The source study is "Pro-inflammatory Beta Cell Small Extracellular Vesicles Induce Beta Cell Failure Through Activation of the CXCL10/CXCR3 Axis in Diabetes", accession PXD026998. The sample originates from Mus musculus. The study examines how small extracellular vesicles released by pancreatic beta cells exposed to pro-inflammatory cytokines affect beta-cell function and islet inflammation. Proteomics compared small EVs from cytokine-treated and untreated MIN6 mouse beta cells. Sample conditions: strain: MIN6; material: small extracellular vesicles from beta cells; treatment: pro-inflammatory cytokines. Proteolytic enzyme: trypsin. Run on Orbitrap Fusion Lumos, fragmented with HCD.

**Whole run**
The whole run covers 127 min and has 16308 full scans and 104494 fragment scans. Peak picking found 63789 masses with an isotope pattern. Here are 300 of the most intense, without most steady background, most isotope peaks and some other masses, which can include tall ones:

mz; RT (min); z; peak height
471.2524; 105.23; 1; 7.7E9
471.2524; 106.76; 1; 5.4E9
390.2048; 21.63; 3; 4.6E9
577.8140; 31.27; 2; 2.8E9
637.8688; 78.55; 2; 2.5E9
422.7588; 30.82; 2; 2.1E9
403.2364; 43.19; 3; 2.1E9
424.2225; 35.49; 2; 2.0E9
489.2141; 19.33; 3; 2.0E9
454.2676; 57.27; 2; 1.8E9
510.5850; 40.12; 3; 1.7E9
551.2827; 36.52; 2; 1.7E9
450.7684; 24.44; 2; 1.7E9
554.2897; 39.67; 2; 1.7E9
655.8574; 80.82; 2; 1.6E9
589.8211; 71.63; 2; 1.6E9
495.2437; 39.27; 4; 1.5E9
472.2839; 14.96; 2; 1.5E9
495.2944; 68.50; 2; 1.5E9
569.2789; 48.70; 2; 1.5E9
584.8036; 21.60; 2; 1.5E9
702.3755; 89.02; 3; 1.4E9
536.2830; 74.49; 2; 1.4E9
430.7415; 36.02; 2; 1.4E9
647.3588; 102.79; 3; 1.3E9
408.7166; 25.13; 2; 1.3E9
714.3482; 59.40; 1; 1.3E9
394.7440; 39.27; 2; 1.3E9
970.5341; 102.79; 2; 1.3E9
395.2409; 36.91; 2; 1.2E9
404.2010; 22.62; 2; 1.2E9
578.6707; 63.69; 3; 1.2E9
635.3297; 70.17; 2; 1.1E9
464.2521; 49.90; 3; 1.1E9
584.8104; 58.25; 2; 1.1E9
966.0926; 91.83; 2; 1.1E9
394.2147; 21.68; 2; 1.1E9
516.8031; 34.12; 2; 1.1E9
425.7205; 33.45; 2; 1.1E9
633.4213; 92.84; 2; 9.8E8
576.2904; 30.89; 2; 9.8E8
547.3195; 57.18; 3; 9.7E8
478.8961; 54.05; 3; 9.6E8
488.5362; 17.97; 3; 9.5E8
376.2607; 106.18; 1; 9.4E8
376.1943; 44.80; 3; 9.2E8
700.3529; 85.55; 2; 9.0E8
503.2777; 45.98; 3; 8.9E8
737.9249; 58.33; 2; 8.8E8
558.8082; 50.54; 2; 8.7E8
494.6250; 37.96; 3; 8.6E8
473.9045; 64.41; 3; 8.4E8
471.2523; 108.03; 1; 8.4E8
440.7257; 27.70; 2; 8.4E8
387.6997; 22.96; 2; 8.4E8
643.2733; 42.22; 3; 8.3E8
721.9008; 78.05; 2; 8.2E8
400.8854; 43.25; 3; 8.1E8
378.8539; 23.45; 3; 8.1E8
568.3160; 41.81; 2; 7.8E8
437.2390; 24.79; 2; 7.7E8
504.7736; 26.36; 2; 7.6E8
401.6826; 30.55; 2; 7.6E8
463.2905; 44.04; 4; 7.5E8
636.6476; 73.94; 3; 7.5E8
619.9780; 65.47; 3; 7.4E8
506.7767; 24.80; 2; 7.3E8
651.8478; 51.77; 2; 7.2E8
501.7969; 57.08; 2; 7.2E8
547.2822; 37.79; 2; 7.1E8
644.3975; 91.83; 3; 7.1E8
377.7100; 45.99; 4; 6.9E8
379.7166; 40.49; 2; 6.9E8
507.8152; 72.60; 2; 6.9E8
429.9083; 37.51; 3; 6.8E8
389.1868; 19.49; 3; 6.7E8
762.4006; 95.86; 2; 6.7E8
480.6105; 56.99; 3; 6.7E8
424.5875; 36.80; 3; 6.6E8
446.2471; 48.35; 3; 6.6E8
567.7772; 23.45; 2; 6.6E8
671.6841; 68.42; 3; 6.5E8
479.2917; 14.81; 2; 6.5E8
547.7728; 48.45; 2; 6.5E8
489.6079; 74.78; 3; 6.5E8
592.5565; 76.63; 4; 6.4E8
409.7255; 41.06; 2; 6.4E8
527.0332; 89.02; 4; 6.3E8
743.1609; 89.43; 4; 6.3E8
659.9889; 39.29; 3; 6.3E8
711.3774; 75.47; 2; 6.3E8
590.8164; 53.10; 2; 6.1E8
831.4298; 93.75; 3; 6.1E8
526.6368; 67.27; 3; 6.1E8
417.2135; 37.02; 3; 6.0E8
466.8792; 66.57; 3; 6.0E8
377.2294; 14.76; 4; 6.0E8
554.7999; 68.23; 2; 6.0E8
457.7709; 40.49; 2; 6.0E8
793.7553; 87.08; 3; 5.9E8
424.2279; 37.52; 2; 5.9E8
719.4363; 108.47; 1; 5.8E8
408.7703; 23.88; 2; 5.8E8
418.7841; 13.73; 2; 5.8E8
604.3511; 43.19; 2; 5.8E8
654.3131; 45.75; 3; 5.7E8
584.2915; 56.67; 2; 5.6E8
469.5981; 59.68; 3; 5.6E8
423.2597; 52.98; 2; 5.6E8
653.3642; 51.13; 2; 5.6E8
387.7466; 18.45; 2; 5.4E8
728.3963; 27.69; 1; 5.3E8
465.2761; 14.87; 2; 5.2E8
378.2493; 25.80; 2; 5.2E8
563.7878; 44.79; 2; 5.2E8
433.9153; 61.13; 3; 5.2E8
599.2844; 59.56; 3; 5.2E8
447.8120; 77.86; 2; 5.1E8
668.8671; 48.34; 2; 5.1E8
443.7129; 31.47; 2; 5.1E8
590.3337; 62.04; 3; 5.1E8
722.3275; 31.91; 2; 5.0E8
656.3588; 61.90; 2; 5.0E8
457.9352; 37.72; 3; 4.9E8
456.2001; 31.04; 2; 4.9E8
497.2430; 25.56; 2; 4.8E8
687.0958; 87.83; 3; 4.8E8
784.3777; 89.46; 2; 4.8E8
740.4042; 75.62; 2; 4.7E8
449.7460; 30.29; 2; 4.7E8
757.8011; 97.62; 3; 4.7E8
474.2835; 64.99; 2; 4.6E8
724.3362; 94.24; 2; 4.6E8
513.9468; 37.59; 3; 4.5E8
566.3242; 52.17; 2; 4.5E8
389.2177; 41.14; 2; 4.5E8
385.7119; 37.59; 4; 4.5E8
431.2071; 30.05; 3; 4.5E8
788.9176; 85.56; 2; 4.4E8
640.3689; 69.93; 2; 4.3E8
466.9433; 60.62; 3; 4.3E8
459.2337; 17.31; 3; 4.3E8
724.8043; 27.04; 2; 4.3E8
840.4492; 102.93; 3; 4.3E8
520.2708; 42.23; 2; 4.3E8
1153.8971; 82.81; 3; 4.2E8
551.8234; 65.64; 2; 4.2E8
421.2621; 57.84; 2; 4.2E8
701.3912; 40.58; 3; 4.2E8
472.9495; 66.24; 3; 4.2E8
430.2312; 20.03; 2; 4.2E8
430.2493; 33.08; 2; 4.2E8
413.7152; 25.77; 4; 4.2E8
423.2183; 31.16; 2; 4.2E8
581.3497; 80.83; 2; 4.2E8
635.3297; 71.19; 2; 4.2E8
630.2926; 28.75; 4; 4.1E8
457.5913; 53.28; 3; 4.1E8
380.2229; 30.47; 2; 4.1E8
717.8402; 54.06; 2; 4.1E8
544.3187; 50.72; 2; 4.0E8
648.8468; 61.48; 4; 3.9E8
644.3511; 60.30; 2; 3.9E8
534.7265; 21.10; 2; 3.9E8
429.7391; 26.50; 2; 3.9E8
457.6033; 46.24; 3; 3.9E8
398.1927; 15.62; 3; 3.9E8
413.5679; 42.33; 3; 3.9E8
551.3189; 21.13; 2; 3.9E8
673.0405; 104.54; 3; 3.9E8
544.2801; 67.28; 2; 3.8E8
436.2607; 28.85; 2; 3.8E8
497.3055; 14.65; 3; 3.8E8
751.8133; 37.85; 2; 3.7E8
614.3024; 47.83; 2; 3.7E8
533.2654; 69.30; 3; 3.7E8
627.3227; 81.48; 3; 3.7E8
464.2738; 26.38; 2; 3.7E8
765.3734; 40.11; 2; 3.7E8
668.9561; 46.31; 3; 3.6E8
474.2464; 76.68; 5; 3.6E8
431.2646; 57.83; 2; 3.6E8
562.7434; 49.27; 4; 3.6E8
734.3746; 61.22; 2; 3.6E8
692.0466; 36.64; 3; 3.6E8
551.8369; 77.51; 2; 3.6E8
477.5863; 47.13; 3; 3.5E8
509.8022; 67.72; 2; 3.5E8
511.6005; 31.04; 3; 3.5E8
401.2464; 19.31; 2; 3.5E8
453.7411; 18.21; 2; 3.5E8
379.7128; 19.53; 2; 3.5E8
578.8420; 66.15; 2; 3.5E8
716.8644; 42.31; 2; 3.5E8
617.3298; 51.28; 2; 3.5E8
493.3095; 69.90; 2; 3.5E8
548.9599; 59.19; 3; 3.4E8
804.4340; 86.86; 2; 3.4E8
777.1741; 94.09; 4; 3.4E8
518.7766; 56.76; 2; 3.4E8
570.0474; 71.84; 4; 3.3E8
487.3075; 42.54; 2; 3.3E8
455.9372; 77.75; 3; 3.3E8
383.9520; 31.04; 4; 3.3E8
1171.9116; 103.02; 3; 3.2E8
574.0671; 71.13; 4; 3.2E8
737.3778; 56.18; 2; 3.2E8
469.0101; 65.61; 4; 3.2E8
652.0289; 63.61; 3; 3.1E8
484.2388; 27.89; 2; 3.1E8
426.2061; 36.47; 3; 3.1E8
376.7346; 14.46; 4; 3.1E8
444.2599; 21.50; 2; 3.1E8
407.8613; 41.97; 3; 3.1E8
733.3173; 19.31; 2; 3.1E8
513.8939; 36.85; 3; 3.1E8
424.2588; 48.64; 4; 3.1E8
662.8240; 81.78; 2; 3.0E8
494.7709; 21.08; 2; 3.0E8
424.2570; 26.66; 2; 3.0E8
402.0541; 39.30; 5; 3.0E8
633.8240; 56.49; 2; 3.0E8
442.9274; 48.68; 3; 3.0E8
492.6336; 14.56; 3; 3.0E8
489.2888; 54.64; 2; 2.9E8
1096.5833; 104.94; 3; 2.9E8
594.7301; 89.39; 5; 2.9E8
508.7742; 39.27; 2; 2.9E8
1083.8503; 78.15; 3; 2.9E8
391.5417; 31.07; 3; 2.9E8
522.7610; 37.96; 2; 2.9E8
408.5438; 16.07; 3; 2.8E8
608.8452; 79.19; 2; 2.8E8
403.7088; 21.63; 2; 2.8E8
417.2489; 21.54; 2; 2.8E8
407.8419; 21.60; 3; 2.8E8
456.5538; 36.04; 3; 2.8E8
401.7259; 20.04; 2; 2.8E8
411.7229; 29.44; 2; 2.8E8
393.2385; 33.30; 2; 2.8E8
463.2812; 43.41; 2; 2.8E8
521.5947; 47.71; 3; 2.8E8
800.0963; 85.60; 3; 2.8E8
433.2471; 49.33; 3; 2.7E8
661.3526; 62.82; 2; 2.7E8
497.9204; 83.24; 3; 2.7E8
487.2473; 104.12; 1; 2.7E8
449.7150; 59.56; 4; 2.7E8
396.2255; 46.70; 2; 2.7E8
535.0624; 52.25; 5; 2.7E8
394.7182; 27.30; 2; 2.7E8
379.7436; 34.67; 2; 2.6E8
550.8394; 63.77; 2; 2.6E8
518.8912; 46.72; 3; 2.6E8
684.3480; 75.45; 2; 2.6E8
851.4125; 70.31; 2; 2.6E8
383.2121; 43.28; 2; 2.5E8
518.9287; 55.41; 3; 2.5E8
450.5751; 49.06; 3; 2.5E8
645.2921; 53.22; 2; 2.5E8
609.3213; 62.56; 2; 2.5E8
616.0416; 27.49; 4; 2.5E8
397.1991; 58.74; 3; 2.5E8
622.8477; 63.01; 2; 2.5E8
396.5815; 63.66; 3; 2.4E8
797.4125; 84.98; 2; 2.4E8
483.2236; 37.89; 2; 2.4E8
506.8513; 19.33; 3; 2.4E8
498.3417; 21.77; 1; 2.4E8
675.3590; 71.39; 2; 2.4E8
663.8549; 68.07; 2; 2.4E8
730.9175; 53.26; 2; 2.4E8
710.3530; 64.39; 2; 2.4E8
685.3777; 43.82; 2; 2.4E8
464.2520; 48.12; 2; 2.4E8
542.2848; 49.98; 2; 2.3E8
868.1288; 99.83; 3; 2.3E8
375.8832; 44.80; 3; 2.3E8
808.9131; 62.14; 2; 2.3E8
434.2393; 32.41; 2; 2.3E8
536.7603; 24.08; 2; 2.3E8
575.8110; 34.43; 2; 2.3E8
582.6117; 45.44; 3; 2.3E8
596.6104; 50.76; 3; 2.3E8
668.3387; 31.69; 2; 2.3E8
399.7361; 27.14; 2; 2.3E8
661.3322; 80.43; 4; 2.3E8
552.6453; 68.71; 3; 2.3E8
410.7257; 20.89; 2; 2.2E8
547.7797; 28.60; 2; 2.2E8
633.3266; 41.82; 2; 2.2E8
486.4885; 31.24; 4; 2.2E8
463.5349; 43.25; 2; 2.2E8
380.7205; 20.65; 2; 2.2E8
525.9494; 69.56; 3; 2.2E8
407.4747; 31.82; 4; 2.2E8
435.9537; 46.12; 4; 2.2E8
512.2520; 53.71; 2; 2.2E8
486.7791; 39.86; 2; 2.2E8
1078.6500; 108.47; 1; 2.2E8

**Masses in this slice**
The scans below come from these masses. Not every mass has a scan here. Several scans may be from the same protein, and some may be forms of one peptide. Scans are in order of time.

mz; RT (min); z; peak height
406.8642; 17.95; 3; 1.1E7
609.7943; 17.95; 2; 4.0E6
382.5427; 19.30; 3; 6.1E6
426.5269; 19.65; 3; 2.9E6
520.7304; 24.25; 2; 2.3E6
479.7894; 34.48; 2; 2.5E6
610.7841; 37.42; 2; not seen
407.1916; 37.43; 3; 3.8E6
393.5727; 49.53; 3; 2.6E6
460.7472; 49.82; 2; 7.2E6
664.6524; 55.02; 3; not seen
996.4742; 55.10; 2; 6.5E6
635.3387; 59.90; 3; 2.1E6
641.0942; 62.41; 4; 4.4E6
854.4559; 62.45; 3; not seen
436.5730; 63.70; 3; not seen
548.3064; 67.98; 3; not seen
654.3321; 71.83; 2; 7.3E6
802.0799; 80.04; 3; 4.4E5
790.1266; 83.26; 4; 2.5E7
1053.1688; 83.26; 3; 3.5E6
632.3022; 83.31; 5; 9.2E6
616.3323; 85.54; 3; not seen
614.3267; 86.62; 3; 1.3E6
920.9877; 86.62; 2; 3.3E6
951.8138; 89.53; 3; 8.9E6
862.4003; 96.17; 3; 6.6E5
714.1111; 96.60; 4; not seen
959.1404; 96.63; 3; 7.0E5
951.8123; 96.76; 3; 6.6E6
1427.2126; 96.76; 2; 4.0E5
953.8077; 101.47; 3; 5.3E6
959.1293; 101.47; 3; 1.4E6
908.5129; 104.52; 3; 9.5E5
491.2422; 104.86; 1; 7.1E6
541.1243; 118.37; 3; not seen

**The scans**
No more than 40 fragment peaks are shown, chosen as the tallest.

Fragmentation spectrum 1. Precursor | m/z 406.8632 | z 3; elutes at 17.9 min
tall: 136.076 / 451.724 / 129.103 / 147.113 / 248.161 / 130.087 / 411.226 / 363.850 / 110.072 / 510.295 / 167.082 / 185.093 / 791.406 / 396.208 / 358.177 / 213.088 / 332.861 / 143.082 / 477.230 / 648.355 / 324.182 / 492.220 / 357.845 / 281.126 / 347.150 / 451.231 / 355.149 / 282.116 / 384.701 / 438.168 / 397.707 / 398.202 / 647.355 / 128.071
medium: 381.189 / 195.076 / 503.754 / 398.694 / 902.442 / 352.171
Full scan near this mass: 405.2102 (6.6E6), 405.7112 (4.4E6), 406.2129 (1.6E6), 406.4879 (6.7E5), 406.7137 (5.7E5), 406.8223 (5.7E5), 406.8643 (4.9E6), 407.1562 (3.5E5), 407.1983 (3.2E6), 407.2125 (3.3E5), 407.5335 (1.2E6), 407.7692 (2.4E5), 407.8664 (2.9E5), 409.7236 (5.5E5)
Rank 1: [Delta:H(2)C(2)]-EGSQGSHVYTK, probability 0.85
Marked peaks: 110.072 -> imm(H); 128.071 -> a1; 129.103 -> y1-H2O; 130.087 -> y1-NH3; 136.076 -> imm(Y); 147.113 -> y1; 185.093 -> a2; 195.076 -> b2-H2O; 213.088 -> b2; 248.161 -> y2; 324.182 -> y5(2+); 355.149 -> b7(2+); 381.189 -> internal-GSHV; 396.208 -> y7(2+); 411.226 -> y3; 451.231 -> y8-H2O(2+); 451.724 -> y8-NH3(2+); 503.754 -> y9(2+); 510.295 -> y4; 647.355 -> y5; 791.406 -> y7; 902.442 -> y8-NH3

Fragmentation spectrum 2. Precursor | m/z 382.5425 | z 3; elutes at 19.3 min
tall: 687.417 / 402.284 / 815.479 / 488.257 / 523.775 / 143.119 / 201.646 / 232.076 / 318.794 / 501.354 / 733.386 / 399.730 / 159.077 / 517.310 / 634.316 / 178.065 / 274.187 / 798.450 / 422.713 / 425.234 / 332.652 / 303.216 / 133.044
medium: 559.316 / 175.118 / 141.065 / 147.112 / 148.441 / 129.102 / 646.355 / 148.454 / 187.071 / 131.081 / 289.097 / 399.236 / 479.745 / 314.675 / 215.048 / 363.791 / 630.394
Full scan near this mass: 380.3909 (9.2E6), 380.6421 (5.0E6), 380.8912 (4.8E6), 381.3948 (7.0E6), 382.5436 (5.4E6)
Rank 1: VAC[Carbamidomethyl]QGEVVRK, probability 0.99
From: Bifunctional glutamate/proline--tRNA ligase (Eprs1, Q8CGC7)
Marked peaks: 129.102 -> y1-H2O; 133.044 -> imm(C(cam)); 143.119 -> a2; 147.112 -> y1; 159.077 -> internal-GE-CO; 187.071 -> internal-GE; 201.646 -> y3(2+); 232.076 -> internal-AC[Carbamidomethyl]; 289.097 -> internal-C[Carbamidomethyl]Q; 303.216 -> y2; 399.236 -> y7-H2O(2+); 399.730 -> y7-NH3(2+); 402.284 -> y3; 479.745 -> y8-NH3(2+); 488.257 -> y8(2+); 501.354 -> y4; 523.775 -> y9(2+); 630.394 -> y5; 687.417 -> y6; 798.450 -> y7-NH3; 815.479 -> y7

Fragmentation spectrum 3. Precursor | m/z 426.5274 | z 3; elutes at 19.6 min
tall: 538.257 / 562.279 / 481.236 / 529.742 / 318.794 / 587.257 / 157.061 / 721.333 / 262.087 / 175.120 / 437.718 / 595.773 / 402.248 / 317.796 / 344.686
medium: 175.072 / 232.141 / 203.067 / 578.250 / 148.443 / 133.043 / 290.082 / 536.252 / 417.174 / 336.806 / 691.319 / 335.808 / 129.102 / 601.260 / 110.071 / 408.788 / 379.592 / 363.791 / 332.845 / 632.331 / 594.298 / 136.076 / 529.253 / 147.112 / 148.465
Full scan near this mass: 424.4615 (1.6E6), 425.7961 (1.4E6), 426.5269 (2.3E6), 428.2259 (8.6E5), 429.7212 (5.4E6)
Rank 1: SDNSGENRGWR, probability 0.99
Marked peaks: 175.072 -> a2; 175.120 -> y1; 203.067 -> b2; 344.686 -> y5(2+); 437.718 -> y7(2+); 481.236 -> y8(2+); 529.253 -> y9-H2O(2+); 529.742 -> y9-NH3(2+); 538.257 -> y9(2+); 587.257 -> y10-NH3(2+); 595.773 -> y10(2+)

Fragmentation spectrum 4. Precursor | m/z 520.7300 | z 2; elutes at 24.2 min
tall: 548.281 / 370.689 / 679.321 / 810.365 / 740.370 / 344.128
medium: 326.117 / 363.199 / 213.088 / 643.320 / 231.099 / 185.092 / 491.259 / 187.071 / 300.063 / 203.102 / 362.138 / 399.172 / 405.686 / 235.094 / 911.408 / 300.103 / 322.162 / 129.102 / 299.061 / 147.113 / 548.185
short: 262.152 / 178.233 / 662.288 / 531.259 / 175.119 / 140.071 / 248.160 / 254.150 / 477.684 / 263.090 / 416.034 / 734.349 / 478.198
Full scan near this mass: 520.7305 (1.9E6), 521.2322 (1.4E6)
Rank 1: ETMMGQTSR, probability 0.99
From: Exostosin-1 (Ext1, P97464)
Marked peaks: 175.119 -> y1; 203.102 -> a2; 213.088 -> b2-H2O; 231.099 -> b2; 235.094 -> internal-MM-CO; 262.152 -> y2; 263.090 -> internal-MM; 344.128 -> b3-H2O; 362.138 -> b3; 363.199 -> y3; 405.686 -> y7(2+); 491.259 -> y4; 531.259 -> y5-NH3; 548.281 -> y5; 662.288 -> y6-NH3; 679.321 -> y6; 810.365 -> y7; 911.408 -> y8

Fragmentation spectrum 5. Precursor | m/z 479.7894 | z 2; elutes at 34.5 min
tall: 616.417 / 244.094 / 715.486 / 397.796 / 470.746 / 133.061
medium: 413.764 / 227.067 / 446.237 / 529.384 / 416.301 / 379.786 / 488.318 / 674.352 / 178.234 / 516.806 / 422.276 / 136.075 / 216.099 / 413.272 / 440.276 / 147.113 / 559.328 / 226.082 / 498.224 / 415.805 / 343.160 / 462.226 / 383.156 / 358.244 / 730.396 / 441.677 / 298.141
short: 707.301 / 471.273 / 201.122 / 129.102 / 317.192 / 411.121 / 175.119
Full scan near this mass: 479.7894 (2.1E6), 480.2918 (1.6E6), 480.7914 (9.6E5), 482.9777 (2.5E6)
Rank 1: DQVSILRK, probability 0.99
From: Exostosin-1 (Ext1, P97464)
Marked peaks: 129.102 -> y1-H2O; 147.113 -> y1; 216.099 -> a2; 226.082 -> b2-H2O; 227.067 -> b2-NH3; 244.094 -> b2; 343.160 -> b3; 358.244 -> y6(2+); 413.272 -> y7-H2O(2+); 413.764 -> y7-NH3(2+); 416.301 -> y3; 422.276 -> y7(2+); 471.273 -> prec-NH3(2+); 529.384 -> y4; 616.417 -> y5; 715.486 -> y6

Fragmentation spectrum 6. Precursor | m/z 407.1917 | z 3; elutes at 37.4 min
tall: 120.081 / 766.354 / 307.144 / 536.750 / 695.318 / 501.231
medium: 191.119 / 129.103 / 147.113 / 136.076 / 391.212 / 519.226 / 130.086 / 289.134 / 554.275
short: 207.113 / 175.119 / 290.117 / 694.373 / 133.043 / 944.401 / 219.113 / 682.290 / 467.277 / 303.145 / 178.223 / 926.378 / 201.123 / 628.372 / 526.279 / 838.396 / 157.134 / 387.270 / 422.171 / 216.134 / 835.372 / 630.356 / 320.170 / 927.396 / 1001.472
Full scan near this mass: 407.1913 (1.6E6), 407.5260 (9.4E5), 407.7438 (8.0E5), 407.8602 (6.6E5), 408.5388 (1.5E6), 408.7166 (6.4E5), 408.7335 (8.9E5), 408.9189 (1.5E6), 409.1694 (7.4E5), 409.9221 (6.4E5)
Rank 1: FAYRYPDC[Carbamidomethyl]K, probability 0.99
Marked peaks: 120.081 -> imm(F); 129.103 -> y1-H2O; 130.086 -> y1-NH3; 133.043 -> imm(C(cam)); 136.076 -> imm(Y); 147.113 -> y1; 191.119 -> a2; 219.113 -> b2; 289.134 -> y2-H2O; 290.117 -> y2-NH3; 307.144 -> y2; 320.170 -> internal-YR; 391.212 -> internal-AYR; 422.171 -> y3; 501.231 -> y7(2+); 519.226 -> y4; 536.750 -> y8(2+); 554.275 -> internal-AYRY; 682.290 -> y5; 838.396 -> y6

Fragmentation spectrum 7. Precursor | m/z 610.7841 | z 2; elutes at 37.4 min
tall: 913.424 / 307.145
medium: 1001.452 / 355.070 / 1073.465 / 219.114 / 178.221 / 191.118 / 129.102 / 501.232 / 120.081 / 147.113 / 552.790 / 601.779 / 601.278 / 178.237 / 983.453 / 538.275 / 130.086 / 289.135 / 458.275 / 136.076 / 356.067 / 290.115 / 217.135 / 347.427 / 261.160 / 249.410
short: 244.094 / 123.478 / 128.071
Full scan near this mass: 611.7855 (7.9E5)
Rank 1: FAYRYPDC[Carbamidomethyl]K selected as M+1, probability 0.95
Marked peaks: 120.081 -> imm(F); 129.102 -> y1-H2O; 130.086 -> y1-NH3; 136.076 -> imm(Y); 147.113 -> y1; 191.118 -> a2; 219.114 -> b2; 289.135 -> y2-H2O; 290.115 -> y2-NH3; 307.145 -> y2; 501.232 -> y7(2+); 538.275 -> b4; 601.278 -> prec-H2O(2+); 601.779 -> prec-NH3(2+); 913.424 -> b7; 983.453 -> y7-H2O; 1001.452 -> y7; 1073.465 -> b8

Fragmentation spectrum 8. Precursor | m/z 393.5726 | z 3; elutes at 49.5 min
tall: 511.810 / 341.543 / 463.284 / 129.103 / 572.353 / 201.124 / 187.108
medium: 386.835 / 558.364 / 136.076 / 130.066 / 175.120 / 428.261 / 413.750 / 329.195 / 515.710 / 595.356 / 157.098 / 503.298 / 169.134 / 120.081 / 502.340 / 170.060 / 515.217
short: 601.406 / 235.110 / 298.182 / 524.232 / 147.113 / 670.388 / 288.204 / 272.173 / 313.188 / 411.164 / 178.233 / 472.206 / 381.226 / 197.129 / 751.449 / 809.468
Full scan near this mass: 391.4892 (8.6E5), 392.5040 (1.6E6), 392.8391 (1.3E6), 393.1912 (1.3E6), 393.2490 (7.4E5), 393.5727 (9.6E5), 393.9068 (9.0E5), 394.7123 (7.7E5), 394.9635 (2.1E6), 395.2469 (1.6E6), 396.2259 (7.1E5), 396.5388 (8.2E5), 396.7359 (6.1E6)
Rank 1: GVPVRLEVGPR, probability 0.99
From: Bifunctional glutamate/proline--tRNA ligase (Eprs1, Q8CGC7)
Marked peaks: 129.103 -> a2; 157.098 -> b2; 169.134 -> internal-VP-CO; 175.120 -> y1; 197.129 -> internal-VP; 272.173 -> y2; 329.195 -> y3; 341.543 -> y9(3+); 413.750 -> y7(2+); 428.261 -> y4; 463.284 -> y8(2+); 503.298 -> y9-NH3(2+); 511.810 -> y9(2+); 595.356 -> internal-PVRLE; 670.388 -> y6; 751.449 -> b7; 809.468 -> y7-NH3

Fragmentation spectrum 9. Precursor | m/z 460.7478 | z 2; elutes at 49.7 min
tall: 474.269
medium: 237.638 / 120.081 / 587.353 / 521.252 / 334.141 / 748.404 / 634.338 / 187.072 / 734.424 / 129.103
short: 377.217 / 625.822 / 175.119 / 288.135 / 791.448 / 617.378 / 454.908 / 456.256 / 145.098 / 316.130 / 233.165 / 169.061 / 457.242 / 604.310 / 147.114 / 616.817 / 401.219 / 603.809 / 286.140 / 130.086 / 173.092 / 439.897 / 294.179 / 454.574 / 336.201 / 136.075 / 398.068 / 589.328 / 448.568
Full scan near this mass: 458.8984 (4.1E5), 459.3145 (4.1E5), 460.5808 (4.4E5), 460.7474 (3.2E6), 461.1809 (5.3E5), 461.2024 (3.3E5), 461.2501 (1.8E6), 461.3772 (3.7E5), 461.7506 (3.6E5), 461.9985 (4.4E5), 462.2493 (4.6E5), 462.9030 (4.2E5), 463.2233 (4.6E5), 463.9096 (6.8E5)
Rank 1: EGFLPTTR, probability 0.99
From: Sodium-coupled neutral amino acid transporter 5 (Slc38a5, Q3U1J0)
Marked peaks: 120.081 -> imm(F); 169.061 -> b2-H2O; 175.119 -> y1; 187.072 -> b2; 237.638 -> y4(2+); 294.179 -> y5(2+); 316.130 -> b3-H2O; 334.141 -> b3; 377.217 -> y3; 456.256 -> y4-H2O; 457.242 -> y4-NH3; 474.269 -> y4; 587.353 -> y5; 734.424 -> y6; 791.448 -> y7

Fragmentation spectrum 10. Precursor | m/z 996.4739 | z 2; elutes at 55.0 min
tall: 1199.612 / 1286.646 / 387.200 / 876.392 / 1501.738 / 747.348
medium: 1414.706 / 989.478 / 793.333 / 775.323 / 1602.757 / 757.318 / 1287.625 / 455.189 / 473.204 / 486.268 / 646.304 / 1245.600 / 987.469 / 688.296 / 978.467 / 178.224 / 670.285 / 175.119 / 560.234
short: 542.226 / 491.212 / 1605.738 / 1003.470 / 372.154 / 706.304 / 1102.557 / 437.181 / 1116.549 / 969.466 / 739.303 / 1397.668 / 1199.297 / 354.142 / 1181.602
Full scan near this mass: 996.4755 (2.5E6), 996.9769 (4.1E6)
Rank 1: SGGSTTSQSPLLETC[Carbamidomethyl]VPDR, probability 0.99
Marked peaks: 175.119 -> y1; 372.154 -> b5-H2O; 387.200 -> y3; 473.204 -> b6-H2O; 486.268 -> y4; 491.212 -> b6; 560.234 -> b7-H2O; 646.304 -> y5; 688.296 -> b8-H2O; 706.304 -> b8; 747.348 -> y6; 775.323 -> b9-H2O; 793.333 -> b9; 876.392 -> y7; 987.469 -> prec-H2O(2+); 989.478 -> y8; 1003.470 -> b11; 1102.557 -> y9; 1116.549 -> b12; 1181.602 -> y10-H2O; 1199.612 -> y10; 1245.600 -> b13; 1286.646 -> y11; 1397.668 -> y12-NH3; 1414.706 -> y12; 1501.738 -> y13; 1605.738 -> b16

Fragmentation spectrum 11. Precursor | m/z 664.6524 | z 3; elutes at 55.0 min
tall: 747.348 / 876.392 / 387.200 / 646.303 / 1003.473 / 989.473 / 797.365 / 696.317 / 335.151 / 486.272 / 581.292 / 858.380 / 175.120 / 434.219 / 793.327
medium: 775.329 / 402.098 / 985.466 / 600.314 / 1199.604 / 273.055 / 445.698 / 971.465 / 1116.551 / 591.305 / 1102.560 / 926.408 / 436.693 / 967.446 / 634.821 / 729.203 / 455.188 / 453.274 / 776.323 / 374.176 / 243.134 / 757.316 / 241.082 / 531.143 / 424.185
Same neutral mass as scan 10, at another charge and at about the same time. Shared peaks include that scan's y3, y4, y5, y6, y7, y8, y9 and y10.
Rank 1: SGGSTTSQSPLLETC[Carbamidomethyl]VPDR, probability 0.99
Marked peaks: 175.120 -> y1; 243.134 -> internal-LE; 374.176 -> y6(2+); 387.200 -> y3; 453.274 -> internal-PLLE; 486.272 -> y4; 591.305 -> y10-H2O(2+); 600.314 -> y10(2+); 634.821 -> y11-H2O(2+); 646.303 -> y5; 747.348 -> y6; 775.329 -> b9-H2O; 793.327 -> b9; 858.380 -> y7-H2O; 876.392 -> y7; 971.465 -> y8-H2O; 985.466 -> b11-H2O; 989.473 -> y8; 1003.473 -> b11; 1102.560 -> y9; 1116.551 -> b12; 1199.604 -> y10

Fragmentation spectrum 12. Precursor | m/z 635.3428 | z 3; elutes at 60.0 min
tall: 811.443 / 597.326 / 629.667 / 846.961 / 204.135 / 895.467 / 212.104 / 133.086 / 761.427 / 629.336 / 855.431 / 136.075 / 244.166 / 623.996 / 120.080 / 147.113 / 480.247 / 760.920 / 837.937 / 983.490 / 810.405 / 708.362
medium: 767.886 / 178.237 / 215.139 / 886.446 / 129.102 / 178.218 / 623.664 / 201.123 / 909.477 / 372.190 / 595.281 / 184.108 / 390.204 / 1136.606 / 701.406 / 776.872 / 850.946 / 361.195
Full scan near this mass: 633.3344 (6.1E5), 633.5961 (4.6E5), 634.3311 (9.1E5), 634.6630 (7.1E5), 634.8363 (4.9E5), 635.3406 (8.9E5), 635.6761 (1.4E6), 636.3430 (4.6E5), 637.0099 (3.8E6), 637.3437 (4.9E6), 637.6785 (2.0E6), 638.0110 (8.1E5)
Rank 1: NPATGRKPVQFLDFEGK, probability 0.99
From: Sodium-coupled neutral amino acid transporter 5 (Slc38a5, Q3U1J0)
Marked peaks: 120.080 -> imm(F); 129.102 -> y1-H2O; 147.113 -> y1; 184.108 -> a2; 204.135 -> y2; 212.104 -> b2; 480.247 -> y4; 595.281 -> y5; 597.326 -> y16(3+); 629.336 -> prec-H2O(3+); 629.667 -> prec-NH3(3+); 708.362 -> y6; 760.920 -> y13(2+); 761.427 -> y13(2+) M+1; 811.443 -> y14(2+); 846.961 -> y15(2+); 850.946 -> b15(2+); 855.431 -> y7; 983.490 -> y8

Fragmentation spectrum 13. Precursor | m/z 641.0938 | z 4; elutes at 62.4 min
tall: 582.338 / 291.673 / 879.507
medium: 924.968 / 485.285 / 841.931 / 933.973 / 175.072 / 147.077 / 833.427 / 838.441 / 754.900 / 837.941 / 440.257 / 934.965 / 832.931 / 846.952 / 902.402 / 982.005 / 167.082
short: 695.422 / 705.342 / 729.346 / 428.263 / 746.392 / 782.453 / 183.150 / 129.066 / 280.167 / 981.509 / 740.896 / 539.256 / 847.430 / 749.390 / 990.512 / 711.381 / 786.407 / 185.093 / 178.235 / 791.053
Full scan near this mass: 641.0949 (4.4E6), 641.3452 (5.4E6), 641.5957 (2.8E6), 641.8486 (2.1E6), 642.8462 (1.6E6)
Rank 1: SSSGEAFHVGKTPIVGQPSIPGGPVR, probability 0.90
Marked peaks: 147.077 -> a2; 167.082 -> internal-PS-H2O; 175.072 -> b2; 185.093 -> internal-PS; 291.673 -> y6(2+); 428.263 -> y4; 440.257 -> y9(2+); 485.285 -> y5; 582.338 -> y6; 695.422 -> y7; 749.390 -> b15(2+); 782.453 -> y8; 832.931 -> b17-H2O(2+); 833.427 -> b17-H2O(2+) M+1; 841.931 -> b17(2+); 879.507 -> y9; 902.402 -> b9; 924.968 -> b19-H2O(2+); 933.973 -> b19(2+); 981.509 -> b20-H2O(2+); 982.005 -> b20-NH3(2+); 990.512 -> b20(2+)

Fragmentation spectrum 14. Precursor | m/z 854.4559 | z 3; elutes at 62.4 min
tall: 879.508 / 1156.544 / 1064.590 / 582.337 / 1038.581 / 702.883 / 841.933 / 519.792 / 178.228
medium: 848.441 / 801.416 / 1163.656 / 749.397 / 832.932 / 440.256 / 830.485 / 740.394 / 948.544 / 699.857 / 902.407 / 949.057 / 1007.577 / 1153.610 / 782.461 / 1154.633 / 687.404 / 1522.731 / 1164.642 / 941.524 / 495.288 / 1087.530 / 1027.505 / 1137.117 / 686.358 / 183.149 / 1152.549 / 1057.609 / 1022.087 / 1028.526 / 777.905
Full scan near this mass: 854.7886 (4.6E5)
Same neutral mass as scan 13, at another charge and at about the same time. Recurring here: scan 13's b9, b15(2+), b17(2+), y6, y8, y9 and y9(2+).
Rank 1: SSSGEAFHVGKTPIVGQPSIPGGPVR, probability 0.90
Marked peaks: 440.256 -> y9(2+); 495.288 -> y10-H2O(2+); 582.337 -> y6; 687.404 -> y14(2+); 699.857 -> b14(2+); 740.394 -> b15-H2O(2+); 749.397 -> b15(2+); 777.905 -> b16(2+); 782.461 -> y8; 830.485 -> y17(2+); 832.932 -> b17-H2O(2+); 841.933 -> b17(2+); 848.441 -> prec-H2O(3+); 879.508 -> y9; 902.407 -> b9; 948.544 -> y19(2+); 1007.577 -> y10; 1022.087 -> y20(2+); 1057.609 -> y21(2+); 1064.590 -> y11; 1087.530 -> b11; 1163.656 -> y12

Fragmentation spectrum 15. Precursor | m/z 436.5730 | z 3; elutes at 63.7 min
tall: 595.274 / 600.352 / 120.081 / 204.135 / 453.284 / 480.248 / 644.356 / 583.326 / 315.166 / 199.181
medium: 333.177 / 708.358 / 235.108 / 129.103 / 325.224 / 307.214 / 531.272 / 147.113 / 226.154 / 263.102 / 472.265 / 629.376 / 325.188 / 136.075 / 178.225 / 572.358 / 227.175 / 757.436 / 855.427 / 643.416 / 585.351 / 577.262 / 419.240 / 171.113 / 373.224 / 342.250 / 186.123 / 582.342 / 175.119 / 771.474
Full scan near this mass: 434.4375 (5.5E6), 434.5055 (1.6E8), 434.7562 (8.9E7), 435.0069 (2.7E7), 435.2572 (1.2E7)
Compared with scan 12, this peptide measures about 596.31 Da lighter. The peaks in common include scan 12's y1, y2, y4, y5, y6 and y7.
Rank 1: KPVQFLDFEGK, probability 0.99
From: Sodium-coupled neutral amino acid transporter 5 (Slc38a5, Q3U1J0)
Marked peaks: 120.081 -> imm(F); 129.103 -> y1-H2O; 147.113 -> y1; 186.123 -> y2-H2O; 204.135 -> y2; 226.154 -> b2; 235.108 -> internal-DF-CO; 263.102 -> internal-DF; 307.214 -> b3-H2O; 315.166 -> y3-H2O; 325.188 -> internal-PVQ; 325.224 -> b3; 333.177 -> y3; 453.284 -> b4; 480.248 -> y4; 572.358 -> a5; 577.262 -> y5-H2O; 582.342 -> b5-H2O; 583.326 -> b5-NH3; 595.274 -> y5; 600.352 -> b5; 708.358 -> y6; 855.427 -> y7

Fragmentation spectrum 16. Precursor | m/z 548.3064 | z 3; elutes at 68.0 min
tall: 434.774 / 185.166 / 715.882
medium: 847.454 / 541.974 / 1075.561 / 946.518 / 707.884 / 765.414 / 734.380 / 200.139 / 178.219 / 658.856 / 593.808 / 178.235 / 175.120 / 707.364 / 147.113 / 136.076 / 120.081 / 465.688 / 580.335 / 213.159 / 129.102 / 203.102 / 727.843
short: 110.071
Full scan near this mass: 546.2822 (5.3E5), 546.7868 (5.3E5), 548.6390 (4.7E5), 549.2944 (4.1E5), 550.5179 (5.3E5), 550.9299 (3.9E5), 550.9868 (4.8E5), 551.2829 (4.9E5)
Rank 1: IVNLQEVLSENEKK, probability 0.99
From: Structural maintenance of chromosomes protein 2 (Smc2, Q8CG48)
Marked peaks: 129.102 -> y1-H2O; 147.113 -> y1; 185.166 -> a2; 213.159 -> b2; 593.808 -> y10-NH3(2+); 658.856 -> y11(2+); 707.364 -> y12-NH3(2+); 715.882 -> y12(2+); 765.414 -> y13(2+); 847.454 -> y7; 946.518 -> y8; 1075.561 -> y9

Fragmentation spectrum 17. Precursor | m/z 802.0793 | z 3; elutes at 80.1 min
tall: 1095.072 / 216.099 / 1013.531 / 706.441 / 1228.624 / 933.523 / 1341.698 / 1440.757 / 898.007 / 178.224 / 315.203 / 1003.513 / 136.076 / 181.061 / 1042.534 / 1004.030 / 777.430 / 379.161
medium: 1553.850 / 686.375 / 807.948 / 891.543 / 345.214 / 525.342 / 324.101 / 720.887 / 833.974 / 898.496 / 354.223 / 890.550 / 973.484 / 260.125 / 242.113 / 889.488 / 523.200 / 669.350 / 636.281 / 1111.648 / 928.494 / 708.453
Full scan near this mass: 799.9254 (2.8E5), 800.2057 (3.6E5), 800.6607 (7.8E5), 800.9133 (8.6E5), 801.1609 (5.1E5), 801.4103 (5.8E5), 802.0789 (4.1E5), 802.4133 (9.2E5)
Rank 1: SQYC[Carbamidomethyl]AQIIVLWNC[Carbamidomethyl]DKPLPAK, probability 0.99
From: Exostosin-1 (Ext1, P97464)
Marked peaks: 136.076 -> imm(Y); 216.099 -> b2; 315.203 -> y3; 324.101 -> internal-YC[Carbamidomethyl]; 379.161 -> b3; 523.200 -> internal-QYC[Carbamidomethyl]A; 525.342 -> y5; 720.887 -> y12(2+); 777.430 -> y13(2+); 833.974 -> y14(2+); 889.488 -> y15-NH3(2+); 898.007 -> y15(2+); 928.494 -> y8; 933.523 -> y16(2+); 1013.531 -> y17(2+); 1042.534 -> y9; 1095.072 -> y18(2+); 1228.624 -> y10; 1341.698 -> y11; 1440.757 -> y12; 1553.850 -> y13

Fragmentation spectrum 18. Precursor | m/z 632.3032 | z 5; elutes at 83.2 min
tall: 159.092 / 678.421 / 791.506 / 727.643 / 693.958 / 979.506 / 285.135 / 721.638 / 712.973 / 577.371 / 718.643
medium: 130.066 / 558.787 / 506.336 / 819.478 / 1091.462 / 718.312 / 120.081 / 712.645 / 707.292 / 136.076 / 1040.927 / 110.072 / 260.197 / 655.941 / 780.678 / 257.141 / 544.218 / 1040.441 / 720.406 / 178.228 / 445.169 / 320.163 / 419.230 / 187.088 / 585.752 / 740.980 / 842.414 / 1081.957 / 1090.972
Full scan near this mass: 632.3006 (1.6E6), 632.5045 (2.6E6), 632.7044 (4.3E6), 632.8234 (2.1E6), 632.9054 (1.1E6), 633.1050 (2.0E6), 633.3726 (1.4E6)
Rank 1: HFDGSYSTFGEHRGNSEGNTWLTAFVLK, probability 0.90
Marked peaks: 110.072 -> imm(H); 120.081 -> imm(F); 136.076 -> imm(Y); 159.092 -> imm(W); 257.141 -> a2; 260.197 -> y2; 285.135 -> b2; 320.163 -> internal-TAF; 419.230 -> internal-TAFV; 506.336 -> y4; 544.218 -> b5; 577.371 -> y5; 655.941 -> b18(3+); 678.421 -> y6; 693.958 -> b19(3+); 707.292 -> b6; 727.643 -> b20(3+); 791.506 -> y7; 1040.441 -> b19(2+); 1081.957 -> b20-H2O(2+); 1090.972 -> b20(2+)

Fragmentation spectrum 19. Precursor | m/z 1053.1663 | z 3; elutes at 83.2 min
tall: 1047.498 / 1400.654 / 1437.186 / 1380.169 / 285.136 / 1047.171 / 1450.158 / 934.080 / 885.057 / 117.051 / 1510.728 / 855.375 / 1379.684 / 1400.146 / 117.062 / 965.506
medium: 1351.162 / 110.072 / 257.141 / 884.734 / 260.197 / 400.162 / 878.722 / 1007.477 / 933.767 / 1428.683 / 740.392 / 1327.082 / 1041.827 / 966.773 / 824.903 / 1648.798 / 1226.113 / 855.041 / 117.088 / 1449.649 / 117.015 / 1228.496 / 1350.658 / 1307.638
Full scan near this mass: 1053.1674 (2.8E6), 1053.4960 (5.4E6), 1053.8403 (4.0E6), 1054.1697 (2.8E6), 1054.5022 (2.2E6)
Rank 1: HFDGSYSTFGEHRGNSEGNTWLTAFVLK, probability 0.90
Marked peaks: 110.072 -> imm(H); 257.141 -> a2; 260.197 -> y2; 285.136 -> b2; 400.162 -> b3; 965.506 -> y17(2+); 1007.477 -> y27(3+); 1047.171 -> prec-H2O(3+); 1047.498 -> prec-NH3(3+); 1226.113 -> y22(2+); 1228.496 -> b11; 1307.638 -> y23(2+); 1351.162 -> y24(2+); 1379.684 -> y25(2+); 1428.683 -> y26-NH3(2+); 1437.186 -> y26(2+); 1449.649 -> b26(2+); 1450.158 -> b26(2+) M+1; 1510.728 -> y27(2+)

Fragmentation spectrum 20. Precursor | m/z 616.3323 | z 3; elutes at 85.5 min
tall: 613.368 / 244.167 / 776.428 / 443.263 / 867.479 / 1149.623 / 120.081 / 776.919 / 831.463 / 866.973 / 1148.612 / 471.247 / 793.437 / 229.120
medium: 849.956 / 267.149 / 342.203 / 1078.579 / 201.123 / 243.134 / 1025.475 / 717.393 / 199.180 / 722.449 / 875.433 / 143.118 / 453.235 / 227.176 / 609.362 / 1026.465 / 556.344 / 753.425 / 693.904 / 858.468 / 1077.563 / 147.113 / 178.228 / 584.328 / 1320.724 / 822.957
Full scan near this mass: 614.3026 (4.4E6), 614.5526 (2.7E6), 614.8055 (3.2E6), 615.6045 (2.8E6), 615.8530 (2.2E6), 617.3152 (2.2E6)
Rank 1: FFSEREASAVLFTITK selected as M+1, probability 0.90
From: Ribosomal protein S6 kinase alpha-3 (Rps6ka3, P18654)
Marked peaks: 120.081 -> imm(F); 147.113 -> y1; 267.149 -> a2; 609.362 -> y5; 722.449 -> y6; 776.428 -> y14(2+); 849.956 -> y15(2+); 1025.475 -> b9

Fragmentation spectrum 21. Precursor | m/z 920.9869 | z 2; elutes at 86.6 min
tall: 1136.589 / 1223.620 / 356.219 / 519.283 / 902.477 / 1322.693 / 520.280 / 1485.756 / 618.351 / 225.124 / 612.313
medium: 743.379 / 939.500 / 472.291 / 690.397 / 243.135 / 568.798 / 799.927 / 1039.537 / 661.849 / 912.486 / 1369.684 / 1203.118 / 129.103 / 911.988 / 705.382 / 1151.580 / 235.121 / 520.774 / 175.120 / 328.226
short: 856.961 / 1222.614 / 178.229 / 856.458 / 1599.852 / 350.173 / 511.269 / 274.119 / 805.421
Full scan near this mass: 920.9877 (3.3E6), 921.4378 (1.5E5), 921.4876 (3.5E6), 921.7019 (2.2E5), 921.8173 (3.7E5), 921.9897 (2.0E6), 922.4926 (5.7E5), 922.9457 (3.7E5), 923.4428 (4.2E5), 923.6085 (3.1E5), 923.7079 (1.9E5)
Rank 1: [Acetyl]-SILYVSPHPDAFPSLR, probability 0.99
From: Valine--tRNA ligase (Vars1, Q9Z1Q9)
Marked peaks: 175.120 -> y1; 225.124 -> b2-H2O; 235.121 -> internal-PH; 243.135 -> b2; 328.226 -> a3; 350.173 -> internal-YVS; 356.219 -> b3; 472.291 -> y4; 511.269 -> y9-H2O(2+); 519.283 -> b4; 568.798 -> y10(2+); 612.313 -> y11(2+); 618.351 -> b5; 661.849 -> y12(2+); 690.397 -> y6; 705.382 -> b6; 743.379 -> y13(2+); 799.927 -> y14(2+); 805.421 -> y7; 856.458 -> y15(2+); 856.961 -> y15(2+) M+1; 902.477 -> y8; 911.988 -> prec-H2O(2+); 912.486 -> prec-H2O(2+) M+1; 939.500 -> b8; 1039.537 -> y9; 1136.589 -> y10; 1151.580 -> b10; 1222.614 -> b11; 1223.620 -> y11; 1322.693 -> y12; 1369.684 -> b12; 1485.756 -> y13

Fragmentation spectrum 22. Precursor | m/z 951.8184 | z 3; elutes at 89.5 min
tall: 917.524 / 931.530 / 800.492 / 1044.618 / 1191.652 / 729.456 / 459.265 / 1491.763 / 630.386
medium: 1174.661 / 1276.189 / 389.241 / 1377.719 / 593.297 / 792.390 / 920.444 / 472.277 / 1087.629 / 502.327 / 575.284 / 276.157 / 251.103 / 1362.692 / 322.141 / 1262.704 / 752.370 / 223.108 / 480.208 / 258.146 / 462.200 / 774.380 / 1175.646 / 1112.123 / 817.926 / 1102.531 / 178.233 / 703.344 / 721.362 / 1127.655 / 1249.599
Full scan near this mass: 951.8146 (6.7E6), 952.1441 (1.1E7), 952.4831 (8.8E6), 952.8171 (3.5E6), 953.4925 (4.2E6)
Rank 1: SYATGIQAQGGTNINDAM[Oxidation]LMAVQLLEK, probability 0.90
Marked peaks: 223.108 -> a2; 251.103 -> b2; 258.146 -> y2-H2O; 276.157 -> y2; 322.141 -> b3; 389.241 -> y3; 462.200 -> b5-H2O; 480.208 -> b5; 502.327 -> y4; 575.284 -> b6-H2O; 593.297 -> b6; 630.386 -> y5; 703.344 -> b7-H2O; 721.362 -> b7; 729.456 -> y6; 774.380 -> b8-H2O; 792.390 -> b8; 800.492 -> y7; 920.444 -> b9; 931.530 -> y8; 1044.618 -> y9; 1127.655 -> y10-CH4SO; 1191.652 -> y10; 1249.599 -> b13; 1262.704 -> y11; 1377.719 -> y12; 1491.763 -> y13

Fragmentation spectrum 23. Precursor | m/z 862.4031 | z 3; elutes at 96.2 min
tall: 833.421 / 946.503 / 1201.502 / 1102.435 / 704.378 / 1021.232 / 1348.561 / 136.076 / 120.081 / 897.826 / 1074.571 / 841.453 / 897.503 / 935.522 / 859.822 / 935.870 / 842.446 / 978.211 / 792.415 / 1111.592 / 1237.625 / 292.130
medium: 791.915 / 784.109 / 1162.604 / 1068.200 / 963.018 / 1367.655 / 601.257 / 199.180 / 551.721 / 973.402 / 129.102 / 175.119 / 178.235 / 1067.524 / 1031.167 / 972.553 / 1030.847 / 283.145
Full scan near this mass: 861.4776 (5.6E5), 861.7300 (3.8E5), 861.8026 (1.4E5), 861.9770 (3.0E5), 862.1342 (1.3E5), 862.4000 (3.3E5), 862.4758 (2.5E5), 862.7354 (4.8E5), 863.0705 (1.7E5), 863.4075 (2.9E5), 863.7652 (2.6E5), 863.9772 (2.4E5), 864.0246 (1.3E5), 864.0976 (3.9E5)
Rank 1: DYHIEEGEEVFYQLEGDMLLR, probability 0.80; or DYHIEEGEEVFYQLEGDMILR, probability 0.10
The sequence fits with Ile and with Leu.
Marked peaks (best match): 120.081 -> imm(F); 136.076 -> imm(Y); 175.119 -> y1; 292.130 -> internal-YQ; 551.721 -> b9(2+); 601.257 -> b10(2+); 704.378 -> y6; 833.421 -> y7; 946.503 -> y8; 973.402 -> b8; 1074.571 -> y9; 1102.435 -> b9; 1201.502 -> b10; 1237.625 -> y10; 1348.561 -> b11; 1367.655 -> y11-NH3

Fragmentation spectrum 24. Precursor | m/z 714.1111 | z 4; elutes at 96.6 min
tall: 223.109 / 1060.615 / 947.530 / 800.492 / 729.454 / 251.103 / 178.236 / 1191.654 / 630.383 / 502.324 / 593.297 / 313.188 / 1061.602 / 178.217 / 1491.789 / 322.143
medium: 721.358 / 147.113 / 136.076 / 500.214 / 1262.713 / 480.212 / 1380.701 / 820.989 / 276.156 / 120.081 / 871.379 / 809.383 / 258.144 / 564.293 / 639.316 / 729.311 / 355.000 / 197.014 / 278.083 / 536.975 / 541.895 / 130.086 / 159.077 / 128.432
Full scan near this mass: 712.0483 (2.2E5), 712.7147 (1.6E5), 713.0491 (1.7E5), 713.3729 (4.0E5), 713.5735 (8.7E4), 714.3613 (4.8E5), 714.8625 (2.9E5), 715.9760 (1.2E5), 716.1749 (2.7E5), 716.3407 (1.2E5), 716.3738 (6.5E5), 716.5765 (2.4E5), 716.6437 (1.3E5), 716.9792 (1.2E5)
Same neutral mass as scan 22, at another charge, but 7 min later. A modification may sit on another residue here, which would move the fragments between the two sites. The peaks in common include scan 22's y2, y4, y5, y6, y7, y10, y11 and y13.
Rank 1: SYATGIQAQGGTNINDAMLM[Oxidation]AVQLLEK, probability 0.99
Marked peaks: 130.086 -> y1-NH3; 136.076 -> imm(Y); 147.113 -> y1; 159.077 -> internal-TG; 223.109 -> a2; 251.103 -> b2; 258.144 -> y2-H2O; 276.156 -> y2; 313.188 -> internal-IQA; 322.143 -> b3; 480.212 -> b5; 502.324 -> y4; 593.297 -> b6; 630.383 -> y5; 721.358 -> b7; 729.454 -> y6; 800.492 -> y7; 947.530 -> y8; 1060.615 -> y9; 1191.654 -> y10; 1262.713 -> y11; 1491.789 -> y13

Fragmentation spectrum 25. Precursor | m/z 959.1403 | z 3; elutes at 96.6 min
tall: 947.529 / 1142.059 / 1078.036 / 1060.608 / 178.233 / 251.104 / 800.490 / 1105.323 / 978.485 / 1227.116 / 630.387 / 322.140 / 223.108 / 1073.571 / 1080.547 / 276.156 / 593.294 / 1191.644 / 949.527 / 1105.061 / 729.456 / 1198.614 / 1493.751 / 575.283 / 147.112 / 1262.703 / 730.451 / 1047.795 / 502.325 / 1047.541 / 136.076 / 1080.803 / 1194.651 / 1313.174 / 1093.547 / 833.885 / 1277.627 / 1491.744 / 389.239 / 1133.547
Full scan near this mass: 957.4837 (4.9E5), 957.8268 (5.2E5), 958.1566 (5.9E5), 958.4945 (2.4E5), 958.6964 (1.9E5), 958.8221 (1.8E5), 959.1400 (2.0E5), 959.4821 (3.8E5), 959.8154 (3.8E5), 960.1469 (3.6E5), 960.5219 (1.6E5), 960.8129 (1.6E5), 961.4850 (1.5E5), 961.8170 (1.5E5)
Against scan 22, this peptide measures about 21.97 Da heavier. Recurring here: that scan's y2, y3, y4, y5, y6, y7, y10 and y11.
Rank 1: SYATGIQAQGGTNINDAMLM[Oxidation]AVQLLEK with a sodium ion in place of a proton (+21.982 Da); the site is not settled, probability 0.90
Marked peaks: 136.076 -> imm(Y); 147.112 -> y1; 223.108 -> a2; 251.104 -> b2; 276.156 -> y2; 322.140 -> b3; 389.239 -> y3; 502.325 -> y4; 575.283 -> b6-H2O; 593.294 -> b6; 630.387 -> y5; 729.456 -> y6; 800.490 -> y7; 947.529 -> y8; 978.485 -> y18(2+); 1060.608 -> y9; 1078.036 -> y20(2+); 1133.547 -> y21-NH3(2+); 1142.059 -> y21(2+); 1191.644 -> y10; 1198.614 -> y22(2+); 1227.116 -> y23(2+); 1262.703 -> y11; 1277.627 -> y24(2+); 1313.174 -> y25(2+)

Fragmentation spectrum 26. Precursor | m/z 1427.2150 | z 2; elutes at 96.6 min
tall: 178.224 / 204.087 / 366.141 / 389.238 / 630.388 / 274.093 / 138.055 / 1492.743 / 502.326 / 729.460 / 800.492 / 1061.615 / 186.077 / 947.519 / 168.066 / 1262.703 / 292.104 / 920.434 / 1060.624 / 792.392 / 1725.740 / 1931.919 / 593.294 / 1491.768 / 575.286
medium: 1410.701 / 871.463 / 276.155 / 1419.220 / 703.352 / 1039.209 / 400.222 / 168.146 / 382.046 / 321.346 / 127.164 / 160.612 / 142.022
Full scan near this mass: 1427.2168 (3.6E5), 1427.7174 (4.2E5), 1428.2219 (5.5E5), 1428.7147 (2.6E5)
Same neutral mass as scan 24, in a different charge state and at about the same time. Shared peaks include that scan's y4, y5, y6, y7, y8, y9, y11 and y13.
Rank 1: SYATGIQAQGGTNINDAMLM[Oxidation]AVQLLEK, probability 0.98
Marked peaks: 276.155 -> y2; 389.238 -> y3; 400.222 -> internal-TGIQ; 502.326 -> y4; 575.286 -> b6-H2O; 593.294 -> b6; 630.388 -> y5; 703.352 -> b7-H2O; 729.460 -> y6; 792.392 -> b8; 800.492 -> y7; 920.434 -> b9; 947.519 -> y8; 1060.624 -> y9; 1262.703 -> y11; 1491.768 -> y13

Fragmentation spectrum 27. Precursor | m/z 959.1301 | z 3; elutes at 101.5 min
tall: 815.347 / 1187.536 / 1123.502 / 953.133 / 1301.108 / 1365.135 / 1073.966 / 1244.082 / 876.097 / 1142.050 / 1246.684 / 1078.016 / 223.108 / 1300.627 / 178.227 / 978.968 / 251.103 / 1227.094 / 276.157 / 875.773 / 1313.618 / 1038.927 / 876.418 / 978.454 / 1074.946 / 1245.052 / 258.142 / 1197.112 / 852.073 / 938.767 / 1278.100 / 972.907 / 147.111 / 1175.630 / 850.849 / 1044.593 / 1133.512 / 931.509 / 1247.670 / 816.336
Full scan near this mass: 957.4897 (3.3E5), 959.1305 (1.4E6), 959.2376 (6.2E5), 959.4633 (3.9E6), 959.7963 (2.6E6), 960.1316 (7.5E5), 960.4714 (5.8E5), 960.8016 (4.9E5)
Rank 1: SYATGIQAQGGTNINDAMLMAVQLLEK plus a calcium ion in place of two protons (+37.947 Da), site not determined, probability 0.40
Marked peaks: 147.111 -> y1; 223.108 -> a2; 251.103 -> b2; 258.142 -> y2-H2O; 276.157 -> y2; 953.133 -> prec-H2O(3+); 978.454 -> y18(2+); 1044.593 -> y9; 1078.016 -> y20(2+); 1133.512 -> y21-NH3(2+); 1142.050 -> y21(2+); 1175.630 -> y10; 1227.094 -> y23(2+); 1246.684 -> y11

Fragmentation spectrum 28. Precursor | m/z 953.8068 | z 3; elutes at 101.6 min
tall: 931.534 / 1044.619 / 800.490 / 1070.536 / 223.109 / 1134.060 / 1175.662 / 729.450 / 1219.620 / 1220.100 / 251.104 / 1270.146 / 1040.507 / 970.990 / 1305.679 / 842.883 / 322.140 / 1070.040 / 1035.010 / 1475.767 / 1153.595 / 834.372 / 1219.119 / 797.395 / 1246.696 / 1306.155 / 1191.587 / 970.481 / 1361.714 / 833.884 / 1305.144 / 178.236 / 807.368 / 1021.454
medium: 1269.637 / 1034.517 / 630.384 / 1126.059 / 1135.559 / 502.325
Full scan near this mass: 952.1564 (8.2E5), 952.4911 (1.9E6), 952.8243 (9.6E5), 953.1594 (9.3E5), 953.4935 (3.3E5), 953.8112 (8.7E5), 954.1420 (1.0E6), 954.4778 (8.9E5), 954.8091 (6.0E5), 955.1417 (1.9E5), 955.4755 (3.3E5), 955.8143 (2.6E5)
Rank 1: no peptide assigned

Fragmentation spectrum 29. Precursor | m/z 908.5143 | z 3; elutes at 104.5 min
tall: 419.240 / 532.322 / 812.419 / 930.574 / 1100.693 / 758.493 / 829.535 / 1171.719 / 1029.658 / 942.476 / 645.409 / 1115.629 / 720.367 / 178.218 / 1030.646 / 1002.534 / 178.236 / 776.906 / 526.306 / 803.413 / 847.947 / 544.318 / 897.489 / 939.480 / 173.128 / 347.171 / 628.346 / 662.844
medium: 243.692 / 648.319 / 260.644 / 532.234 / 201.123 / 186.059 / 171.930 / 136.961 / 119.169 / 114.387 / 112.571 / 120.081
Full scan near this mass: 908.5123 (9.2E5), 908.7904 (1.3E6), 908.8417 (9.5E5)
Rank 1: LHTYLAGDAPTLADLAAVTALLLPFR, probability 0.99
From: Valine--tRNA ligase (Vars1, Q9Z1Q9)
Marked peaks: 120.081 -> imm(F); 173.128 -> internal-VT-CO; 201.123 -> internal-VT; 419.240 -> y3; 532.322 -> y4; 628.346 -> b5; 645.409 -> y5; 662.844 -> b13(2+); 720.367 -> b14(2+); 758.493 -> y6; 776.906 -> b15(2+); 803.413 -> b16-H2O(2+); 812.419 -> b16(2+); 829.535 -> y7; 847.947 -> b17(2+); 897.489 -> b18(2+); 930.574 -> y8; 942.476 -> b9; 1029.658 -> y9; 1100.693 -> y10; 1171.719 -> y11

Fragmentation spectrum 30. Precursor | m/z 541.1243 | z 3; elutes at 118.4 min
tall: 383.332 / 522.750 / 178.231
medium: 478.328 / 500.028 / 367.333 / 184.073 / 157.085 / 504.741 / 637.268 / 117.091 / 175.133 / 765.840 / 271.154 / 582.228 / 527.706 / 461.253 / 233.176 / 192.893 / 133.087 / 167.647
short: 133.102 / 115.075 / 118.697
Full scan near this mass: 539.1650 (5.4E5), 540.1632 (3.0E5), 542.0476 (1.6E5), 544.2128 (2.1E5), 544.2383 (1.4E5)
Rank 1: unassigned

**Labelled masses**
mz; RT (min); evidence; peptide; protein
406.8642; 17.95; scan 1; [Delta:H(2)C(2)]-EGSQGSHVYTK; -
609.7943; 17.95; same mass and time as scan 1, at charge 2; [Delta:H(2)C(2)]-EGSQGSHVYTK; -
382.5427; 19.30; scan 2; VAC[Carbamidomethyl]QGEVVRK; Eprs1
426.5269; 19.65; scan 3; SDNSGENRGWR; -
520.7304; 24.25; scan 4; ETMMGQTSR; Ext1
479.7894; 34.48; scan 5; DQVSILRK; Ext1
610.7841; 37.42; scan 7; FAYRYPDC[Carbamidomethyl]K selected as M+1; -
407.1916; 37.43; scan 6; FAYRYPDC[Carbamidomethyl]K; -
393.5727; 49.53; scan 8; GVPVRLEVGPR; Eprs1
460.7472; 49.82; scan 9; EGFLPTTR; Slc38a5
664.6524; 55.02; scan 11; SGGSTTSQSPLLETC[Carbamidomethyl]VPDR; -
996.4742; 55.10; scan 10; SGGSTTSQSPLLETC[Carbamidomethyl]VPDR; -
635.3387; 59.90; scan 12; NPATGRKPVQFLDFEGK; Slc38a5
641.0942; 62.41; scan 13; SSSGEAFHVGKTPIVGQPSIPGGPVR; -
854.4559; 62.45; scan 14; SSSGEAFHVGKTPIVGQPSIPGGPVR; -
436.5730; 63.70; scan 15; KPVQFLDFEGK; Slc38a5
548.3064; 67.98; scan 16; IVNLQEVLSENEKK; Smc2
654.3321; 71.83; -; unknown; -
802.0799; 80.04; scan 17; SQYC[Carbamidomethyl]AQIIVLWNC[Carbamidomethyl]DKPLPAK; Ext1
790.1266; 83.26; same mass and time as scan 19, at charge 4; HFDGSYSTFGEHRGNSEGNTWLTAFVLK; -
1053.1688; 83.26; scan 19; HFDGSYSTFGEHRGNSEGNTWLTAFVLK; -
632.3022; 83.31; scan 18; HFDGSYSTFGEHRGNSEGNTWLTAFVLK; -
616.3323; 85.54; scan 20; FFSEREASAVLFTITK selected as M+1; Rps6ka3
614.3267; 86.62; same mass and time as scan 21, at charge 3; [Acetyl]-SILYVSPHPDAFPSLR; Vars1
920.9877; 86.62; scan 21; [Acetyl]-SILYVSPHPDAFPSLR; Vars1
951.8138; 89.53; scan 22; SYATGIQAQGGTNINDAM[Oxidation]LMAVQLLEK; -
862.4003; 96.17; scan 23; DYHIEEGEEVFYQLEGDMLLR (I or L uncertain); -
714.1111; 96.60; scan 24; SYATGIQAQGGTNINDAMLM[Oxidation]AVQLLEK; -
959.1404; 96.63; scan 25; SYATGIQAQGGTNINDAMLM[Oxidation]AVQLLEK with a sodium ion in place of a proton (+21.982 Da); the site is not settled; -
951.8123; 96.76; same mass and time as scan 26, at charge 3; SYATGIQAQGGTNINDAMLM[Oxidation]AVQLLEK; -
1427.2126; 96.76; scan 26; SYATGIQAQGGTNINDAMLM[Oxidation]AVQLLEK; -
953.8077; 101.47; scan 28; unknown; -
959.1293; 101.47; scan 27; SYATGIQAQGGTNINDAMLMAVQLLEK plus a calcium ion in place of two protons (+37.947 Da), site not determined (only a guess); -
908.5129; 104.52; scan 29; LHTYLAGDAPTLADLAAVTALLLPFR; Vars1
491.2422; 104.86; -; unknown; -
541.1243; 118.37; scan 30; unknown; -

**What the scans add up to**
- Scans 2 and 8: 2 peptides of Bifunctional glutamate/proline--tRNA ligase (Eprs1, Q8CGC7). These scans cover residues 908-917 and 1362-1372 of its 1512 residues.
- Scans 4, 5 and 17: 3 peptides of Exostosin-1 (Ext1, P97464). These scans cover residues 507-526, 680-688 and 731-738 of its 746 residues.
- Scans 9, 12 and 15: 3 peptides of Sodium-coupled neutral amino acid transporter 5 (Slc38a5, Q3U1J0). These scans cover residues 33-57 of its 479 residues.
- Scans 21 and 29: 2 peptides of Valine--tRNA ligase (Vars1, Q9Z1Q9). These scans cover residues 2-17 and 148-173 of its 1263 residues.